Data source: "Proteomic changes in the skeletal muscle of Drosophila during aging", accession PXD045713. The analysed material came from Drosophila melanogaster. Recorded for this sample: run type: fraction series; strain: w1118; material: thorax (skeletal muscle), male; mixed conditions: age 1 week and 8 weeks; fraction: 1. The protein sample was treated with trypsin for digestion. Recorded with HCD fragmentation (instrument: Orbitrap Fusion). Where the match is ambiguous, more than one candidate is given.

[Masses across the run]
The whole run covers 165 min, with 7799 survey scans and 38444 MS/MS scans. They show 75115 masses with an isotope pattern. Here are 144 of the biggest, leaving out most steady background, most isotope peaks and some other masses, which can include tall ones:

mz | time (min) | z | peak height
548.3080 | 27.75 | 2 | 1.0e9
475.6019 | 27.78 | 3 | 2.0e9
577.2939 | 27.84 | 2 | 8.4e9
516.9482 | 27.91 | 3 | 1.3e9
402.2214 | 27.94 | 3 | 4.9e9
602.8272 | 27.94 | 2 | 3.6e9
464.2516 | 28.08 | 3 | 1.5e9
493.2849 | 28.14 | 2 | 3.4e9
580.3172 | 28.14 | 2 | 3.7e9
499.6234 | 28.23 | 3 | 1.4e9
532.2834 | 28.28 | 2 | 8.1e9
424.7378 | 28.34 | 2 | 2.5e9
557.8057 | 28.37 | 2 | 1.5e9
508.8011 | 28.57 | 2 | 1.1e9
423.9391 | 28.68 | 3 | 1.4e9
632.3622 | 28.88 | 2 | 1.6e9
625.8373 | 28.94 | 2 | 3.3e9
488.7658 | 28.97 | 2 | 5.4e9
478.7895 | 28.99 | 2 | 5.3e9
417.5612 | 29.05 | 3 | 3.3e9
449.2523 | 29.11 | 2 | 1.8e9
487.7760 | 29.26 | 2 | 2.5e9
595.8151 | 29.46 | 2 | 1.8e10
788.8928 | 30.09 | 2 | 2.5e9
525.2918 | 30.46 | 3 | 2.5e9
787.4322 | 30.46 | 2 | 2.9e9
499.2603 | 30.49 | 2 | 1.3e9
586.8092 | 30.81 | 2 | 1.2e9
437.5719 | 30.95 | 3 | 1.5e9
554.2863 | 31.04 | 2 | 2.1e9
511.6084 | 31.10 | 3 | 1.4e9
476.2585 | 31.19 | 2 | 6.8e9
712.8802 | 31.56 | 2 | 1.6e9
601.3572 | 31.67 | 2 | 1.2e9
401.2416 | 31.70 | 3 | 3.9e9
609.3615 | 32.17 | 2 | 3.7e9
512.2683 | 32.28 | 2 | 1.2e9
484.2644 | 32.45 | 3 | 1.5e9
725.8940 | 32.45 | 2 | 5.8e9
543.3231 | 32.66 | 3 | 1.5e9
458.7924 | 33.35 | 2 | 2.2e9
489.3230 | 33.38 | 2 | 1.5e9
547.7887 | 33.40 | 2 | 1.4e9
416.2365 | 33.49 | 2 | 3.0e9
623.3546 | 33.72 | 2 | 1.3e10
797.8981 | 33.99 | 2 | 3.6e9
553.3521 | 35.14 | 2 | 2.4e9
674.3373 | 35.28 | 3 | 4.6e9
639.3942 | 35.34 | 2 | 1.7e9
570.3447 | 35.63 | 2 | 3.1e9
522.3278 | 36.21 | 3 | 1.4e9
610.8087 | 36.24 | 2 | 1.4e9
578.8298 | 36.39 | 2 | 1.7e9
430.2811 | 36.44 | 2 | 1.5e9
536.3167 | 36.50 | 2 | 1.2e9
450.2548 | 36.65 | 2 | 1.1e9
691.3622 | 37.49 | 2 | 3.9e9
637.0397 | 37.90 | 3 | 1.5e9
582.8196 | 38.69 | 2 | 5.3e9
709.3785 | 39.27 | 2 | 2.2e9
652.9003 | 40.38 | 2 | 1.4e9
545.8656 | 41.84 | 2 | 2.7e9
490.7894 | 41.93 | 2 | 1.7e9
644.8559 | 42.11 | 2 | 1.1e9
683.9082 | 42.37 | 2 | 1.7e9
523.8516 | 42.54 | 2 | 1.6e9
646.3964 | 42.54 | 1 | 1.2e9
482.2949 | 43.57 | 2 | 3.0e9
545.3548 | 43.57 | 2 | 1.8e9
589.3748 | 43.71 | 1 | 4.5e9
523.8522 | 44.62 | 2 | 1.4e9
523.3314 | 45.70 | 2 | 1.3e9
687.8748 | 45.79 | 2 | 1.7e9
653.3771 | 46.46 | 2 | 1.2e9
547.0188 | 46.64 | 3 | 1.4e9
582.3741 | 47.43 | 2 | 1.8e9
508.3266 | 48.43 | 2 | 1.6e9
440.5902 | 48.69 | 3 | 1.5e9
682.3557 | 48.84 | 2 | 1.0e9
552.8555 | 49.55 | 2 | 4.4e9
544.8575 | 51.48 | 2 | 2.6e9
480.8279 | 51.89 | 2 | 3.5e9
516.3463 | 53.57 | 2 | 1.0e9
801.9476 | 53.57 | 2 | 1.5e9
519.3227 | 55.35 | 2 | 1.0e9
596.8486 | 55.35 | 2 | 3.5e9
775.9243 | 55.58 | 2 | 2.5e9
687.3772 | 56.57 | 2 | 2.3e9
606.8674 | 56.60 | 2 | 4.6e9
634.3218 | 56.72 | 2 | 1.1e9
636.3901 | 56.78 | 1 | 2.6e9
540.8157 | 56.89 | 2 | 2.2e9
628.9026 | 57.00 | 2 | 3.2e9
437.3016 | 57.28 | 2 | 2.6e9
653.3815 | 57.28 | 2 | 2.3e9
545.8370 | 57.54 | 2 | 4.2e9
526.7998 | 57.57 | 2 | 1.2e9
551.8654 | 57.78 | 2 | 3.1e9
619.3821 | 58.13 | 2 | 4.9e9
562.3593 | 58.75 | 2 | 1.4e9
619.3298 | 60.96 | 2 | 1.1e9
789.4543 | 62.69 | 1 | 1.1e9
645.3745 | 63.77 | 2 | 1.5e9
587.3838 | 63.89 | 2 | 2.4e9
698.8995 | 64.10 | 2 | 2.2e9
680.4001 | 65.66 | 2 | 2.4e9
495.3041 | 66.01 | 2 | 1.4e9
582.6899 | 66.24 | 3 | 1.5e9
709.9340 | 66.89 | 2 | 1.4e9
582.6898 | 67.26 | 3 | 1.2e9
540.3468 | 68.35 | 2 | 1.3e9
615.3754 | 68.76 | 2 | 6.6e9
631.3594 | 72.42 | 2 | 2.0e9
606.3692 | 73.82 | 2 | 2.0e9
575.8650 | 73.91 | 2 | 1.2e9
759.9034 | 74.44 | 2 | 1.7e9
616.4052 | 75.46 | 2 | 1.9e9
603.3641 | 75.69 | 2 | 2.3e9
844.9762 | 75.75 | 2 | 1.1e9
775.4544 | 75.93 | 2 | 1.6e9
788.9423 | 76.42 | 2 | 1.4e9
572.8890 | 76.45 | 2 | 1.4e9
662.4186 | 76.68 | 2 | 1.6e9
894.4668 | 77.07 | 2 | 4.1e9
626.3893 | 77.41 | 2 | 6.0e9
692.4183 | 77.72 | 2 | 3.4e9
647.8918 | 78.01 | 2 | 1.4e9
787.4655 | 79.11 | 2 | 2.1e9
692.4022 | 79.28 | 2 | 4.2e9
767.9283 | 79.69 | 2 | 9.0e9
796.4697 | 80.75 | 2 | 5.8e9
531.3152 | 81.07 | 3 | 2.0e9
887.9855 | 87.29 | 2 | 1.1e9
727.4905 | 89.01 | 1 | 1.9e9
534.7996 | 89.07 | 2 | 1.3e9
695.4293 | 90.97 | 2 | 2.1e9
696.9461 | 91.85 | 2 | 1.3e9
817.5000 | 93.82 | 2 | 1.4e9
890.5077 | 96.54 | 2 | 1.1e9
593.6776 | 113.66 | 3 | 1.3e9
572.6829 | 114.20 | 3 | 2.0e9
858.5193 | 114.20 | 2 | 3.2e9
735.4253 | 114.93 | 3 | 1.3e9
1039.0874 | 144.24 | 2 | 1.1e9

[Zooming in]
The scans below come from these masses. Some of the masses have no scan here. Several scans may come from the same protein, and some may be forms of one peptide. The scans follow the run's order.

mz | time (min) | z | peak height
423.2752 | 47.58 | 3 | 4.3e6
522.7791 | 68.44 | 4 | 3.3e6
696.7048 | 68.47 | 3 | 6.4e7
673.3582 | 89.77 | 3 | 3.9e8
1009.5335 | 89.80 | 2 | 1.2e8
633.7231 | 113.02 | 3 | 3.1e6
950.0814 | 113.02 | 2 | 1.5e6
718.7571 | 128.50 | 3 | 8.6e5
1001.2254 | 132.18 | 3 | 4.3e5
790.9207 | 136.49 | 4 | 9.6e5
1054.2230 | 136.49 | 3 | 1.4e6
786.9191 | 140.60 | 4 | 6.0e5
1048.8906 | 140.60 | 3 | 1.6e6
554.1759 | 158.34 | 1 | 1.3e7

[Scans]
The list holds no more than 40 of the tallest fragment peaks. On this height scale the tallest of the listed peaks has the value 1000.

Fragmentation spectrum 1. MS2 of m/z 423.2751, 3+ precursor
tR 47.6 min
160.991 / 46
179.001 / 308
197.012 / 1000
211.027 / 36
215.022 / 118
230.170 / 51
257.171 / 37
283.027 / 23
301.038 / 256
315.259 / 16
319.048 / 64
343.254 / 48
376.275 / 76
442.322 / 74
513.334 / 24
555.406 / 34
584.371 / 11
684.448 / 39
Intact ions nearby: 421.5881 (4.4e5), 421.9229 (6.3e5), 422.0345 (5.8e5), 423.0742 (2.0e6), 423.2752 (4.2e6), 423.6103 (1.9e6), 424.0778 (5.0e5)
Shortlist:
* [TMT6plex]-IVIEAHK[TMT6plex] [firm]
Interpreted peaks: 230.170 [whole tag], 257.171 [y2++], 315.259 [a1], 343.254 [b1], 376.275 [y1], 442.322 [b2], 513.334 [y2], 555.406 [b3], 584.371 [y3], 684.448 [b4]

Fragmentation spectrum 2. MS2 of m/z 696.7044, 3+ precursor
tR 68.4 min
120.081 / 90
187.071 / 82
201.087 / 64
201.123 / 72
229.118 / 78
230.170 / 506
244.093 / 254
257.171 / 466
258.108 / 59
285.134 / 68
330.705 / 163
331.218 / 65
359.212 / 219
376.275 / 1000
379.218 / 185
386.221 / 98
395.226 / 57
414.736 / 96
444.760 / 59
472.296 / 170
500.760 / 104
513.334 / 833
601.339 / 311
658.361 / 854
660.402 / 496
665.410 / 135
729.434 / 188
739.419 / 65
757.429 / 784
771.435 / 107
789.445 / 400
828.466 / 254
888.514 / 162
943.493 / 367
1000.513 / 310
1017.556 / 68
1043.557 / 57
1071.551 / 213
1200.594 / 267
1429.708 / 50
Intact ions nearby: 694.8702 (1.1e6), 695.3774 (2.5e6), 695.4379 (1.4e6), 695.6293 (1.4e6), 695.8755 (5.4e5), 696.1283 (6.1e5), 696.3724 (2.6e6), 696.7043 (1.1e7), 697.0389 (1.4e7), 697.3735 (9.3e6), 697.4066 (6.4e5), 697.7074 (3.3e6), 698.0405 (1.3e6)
Shortlist:
* [TMT6plex]-ELEGVADGAEVEFHK[TMT6plex] [firm]
Interpreted peaks: 120.081 [imm F], 187.071 [internal EG], 201.087 [internal AE], 201.123 [internal EV-CO], 229.118 [internal EV], 230.170 [whole tag], 244.093 [internal ADG], 257.171 [y2++], 258.108 [internal GAE], 285.134 [internal FH], 330.705 [y3++], 331.218 [a1], 359.212 [b1], 376.275 [y1], 386.221 [y4-H2O++], 395.226 [y4++], 444.760 [y5++], 472.296 [b2], 513.334 [y2], 601.339 [b3], 658.361 [b4], 660.402 [y3], 729.434 [a5], 739.419 [b5-H2O], 757.429 [b5], 771.435 [y4-H2O], 789.445 [y4], 828.466 [b6], 888.514 [y5], 943.493 [b7], 1000.513 [b8], 1017.556 [y6], 1043.557 [a9], 1071.551 [b9], 1200.594 [b10]

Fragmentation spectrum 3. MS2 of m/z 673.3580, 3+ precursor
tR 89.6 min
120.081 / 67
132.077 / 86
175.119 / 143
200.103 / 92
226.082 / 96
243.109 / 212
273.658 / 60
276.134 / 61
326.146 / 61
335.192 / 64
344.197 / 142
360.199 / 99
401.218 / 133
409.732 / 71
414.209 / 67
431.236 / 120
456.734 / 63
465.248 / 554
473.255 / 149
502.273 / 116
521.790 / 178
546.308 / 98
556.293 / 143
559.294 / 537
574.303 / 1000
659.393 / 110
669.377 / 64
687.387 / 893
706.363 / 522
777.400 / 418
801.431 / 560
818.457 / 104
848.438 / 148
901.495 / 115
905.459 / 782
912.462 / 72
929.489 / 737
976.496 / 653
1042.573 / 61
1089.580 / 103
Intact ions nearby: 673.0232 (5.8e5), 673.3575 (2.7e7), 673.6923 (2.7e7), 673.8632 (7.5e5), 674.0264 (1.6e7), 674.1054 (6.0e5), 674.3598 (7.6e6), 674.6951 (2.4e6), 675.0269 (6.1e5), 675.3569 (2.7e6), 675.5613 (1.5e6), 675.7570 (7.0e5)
Shortlist:
* [TMT6plex]-ENTLNQLAGAAFGAAGQR [firm]
Interpreted peaks: 120.081 [imm F], 175.119 [y1], 200.103 [internal AGA], 243.109 [internal NQ], 276.134 [internal AFG], 360.199 [y3], 414.209 [y4-NH3], 431.236 [y4], 473.255 [b2], 502.273 [y5], 546.308 [a3], 556.293 [b3-H2O], 559.294 [y6], 574.303 [b3], 659.393 [a4], 669.377 [b4-H2O], 687.387 [b4], 706.363 [y7], 777.400 [y8], 801.431 [b5], 848.438 [y9], 901.495 [a6], 905.459 [y10], 912.462 [b6-NH3], 929.489 [b6], 976.496 [y11], 1042.573 [b7], 1089.580 [y12]

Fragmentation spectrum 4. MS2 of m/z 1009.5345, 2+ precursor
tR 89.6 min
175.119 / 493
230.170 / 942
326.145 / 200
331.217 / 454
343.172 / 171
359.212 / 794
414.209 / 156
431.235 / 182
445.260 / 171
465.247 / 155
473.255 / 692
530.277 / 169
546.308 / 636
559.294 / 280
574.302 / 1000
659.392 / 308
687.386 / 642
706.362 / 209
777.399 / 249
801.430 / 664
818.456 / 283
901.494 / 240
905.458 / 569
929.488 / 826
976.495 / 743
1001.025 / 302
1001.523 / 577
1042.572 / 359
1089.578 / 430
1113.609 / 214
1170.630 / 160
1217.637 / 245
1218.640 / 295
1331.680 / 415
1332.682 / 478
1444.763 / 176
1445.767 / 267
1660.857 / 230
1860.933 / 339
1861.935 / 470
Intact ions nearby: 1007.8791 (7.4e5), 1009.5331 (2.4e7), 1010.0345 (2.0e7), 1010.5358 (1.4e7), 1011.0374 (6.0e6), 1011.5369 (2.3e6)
Same neutral mass as scan 3, in a different charge state and at about the same time. Recurring here: scan 3's y1, y4, y6, y7, y8, y10, y11 and y12.
Shortlist:
* [TMT6plex]-ENTLNQLAGAAFGAAGQR [firm]
Interpreted peaks: 175.119 [y1], 230.170 [whole tag], 331.217 [a1], 343.172 [y3-NH3], 359.212 [b1], 414.209 [y4-NH3], 431.235 [y4], 445.260 [a2], 473.255 [b2], 546.308 [a3], 559.294 [y6], 574.302 [b3], 659.392 [a4], 687.386 [b4], 706.362 [y7], 777.399 [y8], 801.430 [b5], 901.494 [a6], 905.458 [y10], 929.488 [b6], 976.495 [y11], 1001.025 [parent-NH3++], 1001.523 [parent-NH3++ isotope], 1042.572 [b7], 1089.578 [y12], 1113.609 [b8], 1170.630 [b9], 1217.637 [y13], 1218.640 [y13 isotope], 1331.680 [y14], 1332.682 [y14 isotope], 1444.763 [y15], 1445.767 [y15 isotope]

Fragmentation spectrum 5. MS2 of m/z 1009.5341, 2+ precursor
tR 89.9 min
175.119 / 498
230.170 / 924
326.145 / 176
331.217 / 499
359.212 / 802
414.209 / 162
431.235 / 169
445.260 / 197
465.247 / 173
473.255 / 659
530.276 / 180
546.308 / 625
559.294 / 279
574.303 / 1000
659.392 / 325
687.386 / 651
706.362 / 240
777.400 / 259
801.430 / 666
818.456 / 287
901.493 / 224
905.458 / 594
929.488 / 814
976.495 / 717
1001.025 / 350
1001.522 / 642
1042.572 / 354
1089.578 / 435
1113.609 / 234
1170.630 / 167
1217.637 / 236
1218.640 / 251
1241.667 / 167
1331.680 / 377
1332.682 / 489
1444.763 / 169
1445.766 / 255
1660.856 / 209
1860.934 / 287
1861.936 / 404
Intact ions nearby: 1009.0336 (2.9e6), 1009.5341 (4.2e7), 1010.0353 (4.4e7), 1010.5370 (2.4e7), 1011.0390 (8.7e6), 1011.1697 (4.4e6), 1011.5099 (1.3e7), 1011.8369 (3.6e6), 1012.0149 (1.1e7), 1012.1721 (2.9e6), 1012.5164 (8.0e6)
Same precursor as scan 4 and at about the same time. The peaks in common include scan 4's y7, y8, y10, y11, y12, y13, y14 and y15.
Shortlist:
* [TMT6plex]-ENTLNQLAGAAFGAAGQR [firm]
Interpreted peaks: 175.119 [y1], 230.170 [whole tag], 331.217 [a1], 359.212 [b1], 414.209 [y4-NH3], 431.235 [y4], 445.260 [a2], 473.255 [b2], 546.308 [a3], 559.294 [y6], 574.303 [b3], 659.392 [a4], 687.386 [b4], 706.362 [y7], 777.400 [y8], 801.430 [b5], 901.493 [a6], 905.458 [y10], 929.488 [b6], 976.495 [y11], 1001.025 [parent-NH3++], 1001.522 [parent-NH3++ isotope], 1042.572 [b7], 1089.578 [y12], 1113.609 [b8], 1170.630 [b9], 1217.637 [y13], 1218.640 [y13 isotope], 1241.667 [b10], 1331.680 [y14], 1332.682 [y14 isotope], 1444.763 [y15], 1445.766 [y15 isotope]

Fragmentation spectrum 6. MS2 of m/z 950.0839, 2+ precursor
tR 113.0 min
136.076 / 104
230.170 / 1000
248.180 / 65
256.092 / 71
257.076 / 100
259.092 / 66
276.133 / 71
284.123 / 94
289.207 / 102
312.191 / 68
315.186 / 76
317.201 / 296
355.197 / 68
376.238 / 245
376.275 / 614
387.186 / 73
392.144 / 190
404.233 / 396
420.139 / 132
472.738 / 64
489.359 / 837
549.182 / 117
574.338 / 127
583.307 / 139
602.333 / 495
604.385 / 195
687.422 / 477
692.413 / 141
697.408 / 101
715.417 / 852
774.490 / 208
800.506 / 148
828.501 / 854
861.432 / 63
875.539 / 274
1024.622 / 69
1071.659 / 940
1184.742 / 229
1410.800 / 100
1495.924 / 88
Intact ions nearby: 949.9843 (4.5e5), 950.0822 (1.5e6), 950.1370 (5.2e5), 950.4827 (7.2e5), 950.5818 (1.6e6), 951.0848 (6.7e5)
Shortlist:
* [TMT6plex]-SSPTILPVTGLDIK[TMT6plex] [firm]
Interpreted peaks: 230.170 [whole tag], 289.207 [a1], 312.191 [internal PTI], 317.201 [b1], 355.197 [internal PVTG], 376.238 [a2], 376.275 [y1], 387.186 [internal TGLD], 404.233 [b2], 489.359 [y2], 574.338 [a4], 583.307 [internal PVTGLD], 602.333 [b4], 604.385 [y3], 687.422 [a5], 697.408 [b5-H2O], 715.417 [b5], 774.490 [y5], 800.506 [a6], 828.501 [b6], 875.539 [y6], 1024.622 [b8], 1071.659 [y8], 1184.742 [y9], 1410.800 [b12], 1495.924 [y12]

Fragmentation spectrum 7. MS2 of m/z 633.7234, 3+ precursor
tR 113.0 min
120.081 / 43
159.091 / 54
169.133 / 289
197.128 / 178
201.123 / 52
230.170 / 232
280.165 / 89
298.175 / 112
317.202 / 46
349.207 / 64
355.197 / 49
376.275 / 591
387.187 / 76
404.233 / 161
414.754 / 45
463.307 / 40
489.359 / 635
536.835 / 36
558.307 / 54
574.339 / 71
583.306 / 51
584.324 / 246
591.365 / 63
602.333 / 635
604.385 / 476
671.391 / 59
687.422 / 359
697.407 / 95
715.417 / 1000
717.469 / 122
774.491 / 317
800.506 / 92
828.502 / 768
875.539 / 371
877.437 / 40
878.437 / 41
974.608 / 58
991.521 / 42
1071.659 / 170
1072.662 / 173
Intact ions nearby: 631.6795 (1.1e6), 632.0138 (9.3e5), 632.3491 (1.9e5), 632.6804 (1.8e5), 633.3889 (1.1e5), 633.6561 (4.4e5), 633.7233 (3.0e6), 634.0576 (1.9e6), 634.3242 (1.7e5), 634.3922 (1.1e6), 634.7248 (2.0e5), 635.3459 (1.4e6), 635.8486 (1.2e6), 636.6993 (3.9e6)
Same neutral mass as scan 6, at another charge and at about the same time. The peaks in common include scan 6's b5, b6, y1, y2, y3, y5, y6 and y8.
Shortlist:
* [TMT6plex]-SSPTILPVTGLDIK[TMT6plex] [firm]
Interpreted peaks: 169.133 [internal PV-CO], 197.128 [internal PV], 201.123 [internal VT], 230.170 [whole tag], 280.165 [internal PVT-H2O], 298.175 [internal PVT], 317.202 [b1], 355.197 [internal PVTG], 376.275 [y1], 387.187 [internal TGLD], 404.233 [b2], 489.359 [y2], 574.339 [a4], 583.306 [internal PVTGLD], 584.324 [b4-H2O], 602.333 [b4], 604.385 [y3], 687.422 [a5], 697.407 [b5-H2O], 715.417 [b5], 717.469 [y4], 774.491 [y5], 800.506 [a6], 828.502 [b6], 875.539 [y6], 974.608 [y7], 1071.659 [y8], 1072.662 [y8 isotope]

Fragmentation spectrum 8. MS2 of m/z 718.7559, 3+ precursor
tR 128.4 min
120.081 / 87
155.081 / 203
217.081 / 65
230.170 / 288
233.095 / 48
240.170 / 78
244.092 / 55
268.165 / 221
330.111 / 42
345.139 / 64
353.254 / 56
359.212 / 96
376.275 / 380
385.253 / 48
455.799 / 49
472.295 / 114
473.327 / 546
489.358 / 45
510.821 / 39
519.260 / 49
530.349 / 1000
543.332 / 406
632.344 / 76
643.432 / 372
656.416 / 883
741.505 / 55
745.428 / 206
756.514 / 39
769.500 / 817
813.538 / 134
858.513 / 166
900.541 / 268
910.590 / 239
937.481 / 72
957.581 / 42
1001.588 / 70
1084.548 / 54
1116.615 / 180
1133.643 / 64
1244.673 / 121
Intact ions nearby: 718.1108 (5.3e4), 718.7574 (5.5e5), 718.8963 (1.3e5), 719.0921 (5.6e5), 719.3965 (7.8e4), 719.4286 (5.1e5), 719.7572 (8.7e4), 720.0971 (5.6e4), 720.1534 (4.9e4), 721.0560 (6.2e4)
Shortlist:
* [TMT6plex]-ELALIMTDQPGLLGPK[TMT6plex] [firm]
Interpreted peaks: 155.081 [internal PG], 217.081 [internal TD], 230.170 [whole tag], 233.095 [internal MT], 244.092 [internal DQ], 268.165 [internal PGL], 345.139 [internal TDQ], 359.212 [b1], 376.275 [y1], 455.799 [y7++], 472.295 [b2], 473.327 [y2], 530.349 [y3], 543.332 [b3], 643.432 [y4], 656.416 [b4], 741.505 [a5], 756.514 [y5], 769.500 [b5], 813.538 [y6], 900.541 [b6], 910.590 [y7], 1001.588 [b7], 1116.615 [b8], 1244.673 [b9]

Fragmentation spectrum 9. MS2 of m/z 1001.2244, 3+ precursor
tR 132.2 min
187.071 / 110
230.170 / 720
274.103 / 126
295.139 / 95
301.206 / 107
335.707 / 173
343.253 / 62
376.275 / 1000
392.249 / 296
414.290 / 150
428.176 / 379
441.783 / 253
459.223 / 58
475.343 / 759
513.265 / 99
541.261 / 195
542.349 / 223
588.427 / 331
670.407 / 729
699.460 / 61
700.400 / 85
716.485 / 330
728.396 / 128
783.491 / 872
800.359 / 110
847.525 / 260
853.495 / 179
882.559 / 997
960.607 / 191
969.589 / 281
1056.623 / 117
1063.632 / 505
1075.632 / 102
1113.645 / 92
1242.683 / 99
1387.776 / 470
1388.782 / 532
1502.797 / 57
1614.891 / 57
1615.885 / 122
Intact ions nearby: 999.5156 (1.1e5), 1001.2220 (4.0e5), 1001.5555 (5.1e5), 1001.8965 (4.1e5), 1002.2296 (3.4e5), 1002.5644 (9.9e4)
Shortlist:
* [TMT6plex]-ALQQLVSSGESTALPSQDLMQIVK[TMT6plex] [firm]
Interpreted peaks: 187.071 [internal GE], 230.170 [whole tag], 274.103 [internal SGE], 301.206 [b1], 376.275 [y1], 414.290 [b2], 428.176 [internal PSQD], 475.343 [y2], 541.261 [internal PSQDL], 542.349 [b3], 588.427 [y3], 670.407 [b4], 699.460 [y4-NH3], 716.485 [y4], 783.491 [b5], 847.525 [y5], 882.559 [b6], 960.607 [y6], 969.589 [b7], 1056.623 [b8], 1075.632 [y7], 1113.645 [b9], 1242.683 [b10], 1387.776 [y10], 1388.782 [y10 isotope], 1614.891 [b14]

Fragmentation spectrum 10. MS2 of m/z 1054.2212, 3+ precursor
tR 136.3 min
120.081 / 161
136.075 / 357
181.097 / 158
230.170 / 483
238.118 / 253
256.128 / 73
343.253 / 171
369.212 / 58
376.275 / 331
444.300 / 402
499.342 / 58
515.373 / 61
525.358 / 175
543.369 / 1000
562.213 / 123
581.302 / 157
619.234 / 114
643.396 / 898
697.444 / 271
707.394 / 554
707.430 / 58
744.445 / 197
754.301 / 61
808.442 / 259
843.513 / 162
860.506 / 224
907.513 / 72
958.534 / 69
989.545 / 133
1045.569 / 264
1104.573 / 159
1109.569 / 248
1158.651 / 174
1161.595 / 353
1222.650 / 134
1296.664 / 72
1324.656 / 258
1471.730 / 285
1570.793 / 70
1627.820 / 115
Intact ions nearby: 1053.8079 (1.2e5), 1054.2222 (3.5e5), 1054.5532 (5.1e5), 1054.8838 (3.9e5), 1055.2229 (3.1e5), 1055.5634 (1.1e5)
Shortlist:
* [TMT6plex]-ITVPGYEDGYFVGPTILSDVTPSM[Oxidation]K[TMT6plex] [firm]
Interpreted peaks: 120.081 [imm F], 136.075 [imm Y], 230.170 [whole tag], 238.118 [internal GPT-H2O], 256.128 [internal GPT], 343.253 [b1], 369.212 [internal GPTI], 376.275 [y1], 444.300 [b2], 515.373 [a3], 525.358 [b3-H2O], 543.369 [b3], 562.213 [internal PGYED], 619.234 [internal PGYEDG], 643.396 [y4-CH4SO], 697.444 [b5], 707.394 [y4], 744.445 [y5-CH4SO], 808.442 [y5], 843.513 [y6-CH4SO], 860.506 [b6], 907.513 [y6], 958.534 [y7-CH4SO], 989.545 [b7], 1045.569 [y8-CH4SO], 1104.573 [b8], 1109.569 [y8], 1158.651 [y9-CH4SO], 1161.595 [b9], 1222.650 [y9], 1296.664 [a10], 1324.656 [b10], 1471.730 [b11], 1570.793 [b12], 1627.820 [b13]

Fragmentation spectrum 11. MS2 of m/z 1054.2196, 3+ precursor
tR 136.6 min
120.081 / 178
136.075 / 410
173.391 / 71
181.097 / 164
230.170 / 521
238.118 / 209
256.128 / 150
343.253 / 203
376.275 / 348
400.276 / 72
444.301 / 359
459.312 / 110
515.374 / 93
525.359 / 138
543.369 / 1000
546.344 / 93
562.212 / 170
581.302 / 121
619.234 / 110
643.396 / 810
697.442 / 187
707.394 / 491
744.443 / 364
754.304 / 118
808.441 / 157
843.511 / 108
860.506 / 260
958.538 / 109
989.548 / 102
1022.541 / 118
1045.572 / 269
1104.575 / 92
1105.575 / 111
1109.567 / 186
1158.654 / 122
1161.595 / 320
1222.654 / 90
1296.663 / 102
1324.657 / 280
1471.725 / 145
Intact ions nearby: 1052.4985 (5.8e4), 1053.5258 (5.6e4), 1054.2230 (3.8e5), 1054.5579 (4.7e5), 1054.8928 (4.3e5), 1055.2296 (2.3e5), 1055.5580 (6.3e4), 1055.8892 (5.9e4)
The same precursor as scan 10 and at about the same time. The peaks in common include scan 10's b9, b10, b11, y1, y4, y5, y8 and y9.
Shortlist:
* [TMT6plex]-ITVPGYEDGYFVGPTILSDVTPSM[Oxidation]K[TMT6plex] [firm]
Interpreted peaks: 120.081 [imm F], 136.075 [imm Y], 230.170 [whole tag], 238.118 [internal GPT-H2O], 256.128 [internal GPT], 343.253 [b1], 376.275 [y1], 444.301 [b2], 459.312 [y2-CH4SO], 515.374 [a3], 525.359 [b3-H2O], 543.369 [b3], 546.344 [y3-CH4SO], 562.212 [internal PGYED], 619.234 [internal PGYEDG], 643.396 [y4-CH4SO], 697.442 [b5], 707.394 [y4], 744.443 [y5-CH4SO], 808.441 [y5], 843.511 [y6-CH4SO], 860.506 [b6], 958.538 [y7-CH4SO], 989.548 [b7], 1022.541 [y7], 1045.572 [y8-CH4SO], 1104.575 [b8], 1105.575 [b8 isotope], 1109.567 [y8], 1158.654 [y9-CH4SO], 1161.595 [b9], 1222.654 [y9], 1296.663 [a10], 1324.657 [b10], 1471.725 [b11]

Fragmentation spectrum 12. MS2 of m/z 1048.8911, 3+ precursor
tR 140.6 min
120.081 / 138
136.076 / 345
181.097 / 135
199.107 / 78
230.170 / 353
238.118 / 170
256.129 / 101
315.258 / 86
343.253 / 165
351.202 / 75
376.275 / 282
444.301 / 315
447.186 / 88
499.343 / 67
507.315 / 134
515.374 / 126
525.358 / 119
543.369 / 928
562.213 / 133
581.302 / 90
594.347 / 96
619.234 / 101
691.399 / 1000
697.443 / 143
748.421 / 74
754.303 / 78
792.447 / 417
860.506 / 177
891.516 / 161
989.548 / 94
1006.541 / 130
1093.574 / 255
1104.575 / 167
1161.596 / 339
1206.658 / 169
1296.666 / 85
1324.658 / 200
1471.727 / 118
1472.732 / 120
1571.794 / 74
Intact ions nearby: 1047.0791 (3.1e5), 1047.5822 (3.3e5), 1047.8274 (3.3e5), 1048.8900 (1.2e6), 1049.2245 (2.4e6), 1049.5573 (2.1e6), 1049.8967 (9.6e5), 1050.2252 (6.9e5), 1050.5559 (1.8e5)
Compared with scan 11, the neutral mass is about 15.99 Da lighter. Recurring here: scan 11's b5, b6, b7, b8, b9, b10, b11 and y1. Shifted by that mass: that scan's y4 to 691.399, y5 to 792.447, y7 to 1006.541, y8 to 1093.574, y9 to 1206.658.
Shortlist:
* [TMT6plex]-ITVPGYEDGYFVGPTILSDVTPSMK[TMT6plex] [firm]
Interpreted peaks: 120.081 [imm F], 136.076 [imm Y], 181.097 [internal PT-H2O], 199.107 [internal PT], 230.170 [whole tag], 238.118 [internal GPT-H2O], 256.129 [internal GPT], 315.258 [a1], 343.253 [b1], 376.275 [y1], 444.301 [b2], 447.186 [internal PGYE], 507.315 [y2], 515.374 [a3], 525.358 [b3-H2O], 543.369 [b3], 562.213 [internal PGYED], 594.347 [y3], 619.234 [internal PGYEDG], 691.399 [y4], 697.443 [b5], 792.447 [y5], 860.506 [b6], 891.516 [y6], 989.548 [b7], 1006.541 [y7], 1093.574 [y8], 1104.575 [b8], 1161.596 [b9], 1206.658 [y9], 1296.666 [a10], 1324.658 [b10], 1471.727 [b11], 1472.732 [b11 isotope]

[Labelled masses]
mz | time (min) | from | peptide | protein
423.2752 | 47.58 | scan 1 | [TMT6plex]-IVIEAHK[TMT6plex] | IntS15
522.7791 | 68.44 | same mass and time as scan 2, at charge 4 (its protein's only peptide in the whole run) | [TMT6plex]-ELEGVADGAEVEFHK[TMT6plex] | t (rests on one peptide)
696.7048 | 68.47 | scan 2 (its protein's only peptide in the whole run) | [TMT6plex]-ELEGVADGAEVEFHK[TMT6plex] | t (rests on one peptide)
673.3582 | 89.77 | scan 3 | [TMT6plex]-ENTLNQLAGAAFGAAGQR | CG17896
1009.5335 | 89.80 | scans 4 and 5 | [TMT6plex]-ENTLNQLAGAAFGAAGQR | CG17896
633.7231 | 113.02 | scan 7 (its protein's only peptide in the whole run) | [TMT6plex]-SSPTILPVTGLDIK[TMT6plex] | Bruce (rests on one peptide)
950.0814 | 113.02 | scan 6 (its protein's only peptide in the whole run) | [TMT6plex]-SSPTILPVTGLDIK[TMT6plex] | Bruce (rests on one peptide)
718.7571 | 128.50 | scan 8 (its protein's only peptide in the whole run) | [TMT6plex]-ELALIMTDQPGLLGPK[TMT6plex] | Hem (rests on one peptide)
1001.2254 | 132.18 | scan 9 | [TMT6plex]-ALQQLVSSGESTALPSQDLMQIVK[TMT6plex] | IntS15
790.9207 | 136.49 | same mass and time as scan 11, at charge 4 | [TMT6plex]-ITVPGYEDGYFVGPTILSDVTPSM[Oxidation]K[TMT6plex] | CG17896
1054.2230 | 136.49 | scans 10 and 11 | [TMT6plex]-ITVPGYEDGYFVGPTILSDVTPSM[Oxidation]K[TMT6plex] | CG17896
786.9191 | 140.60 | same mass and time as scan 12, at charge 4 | [TMT6plex]-ITVPGYEDGYFVGPTILSDVTPSMK[TMT6plex] | CG17896
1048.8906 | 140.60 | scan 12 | [TMT6plex]-ITVPGYEDGYFVGPTILSDVTPSMK[TMT6plex] | CG17896
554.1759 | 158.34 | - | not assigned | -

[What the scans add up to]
- Scans 1 and 9: 2 peptides of Integrator complex subunit 15 (IntS15, Q9VPF9). These scans cover residues 280-303 and 366-372 of its 373 residues.
- Scans 3, 4, 5, 10, 11 and 12: 2 peptides of Probable methylmalonate-semialdehyde/malonate-semialdehyde dehydrogenase [acylating], mitochondrial (CG17896, Q7KW39). These scans cover residues 285-302 and 374-398 of its 520 residues.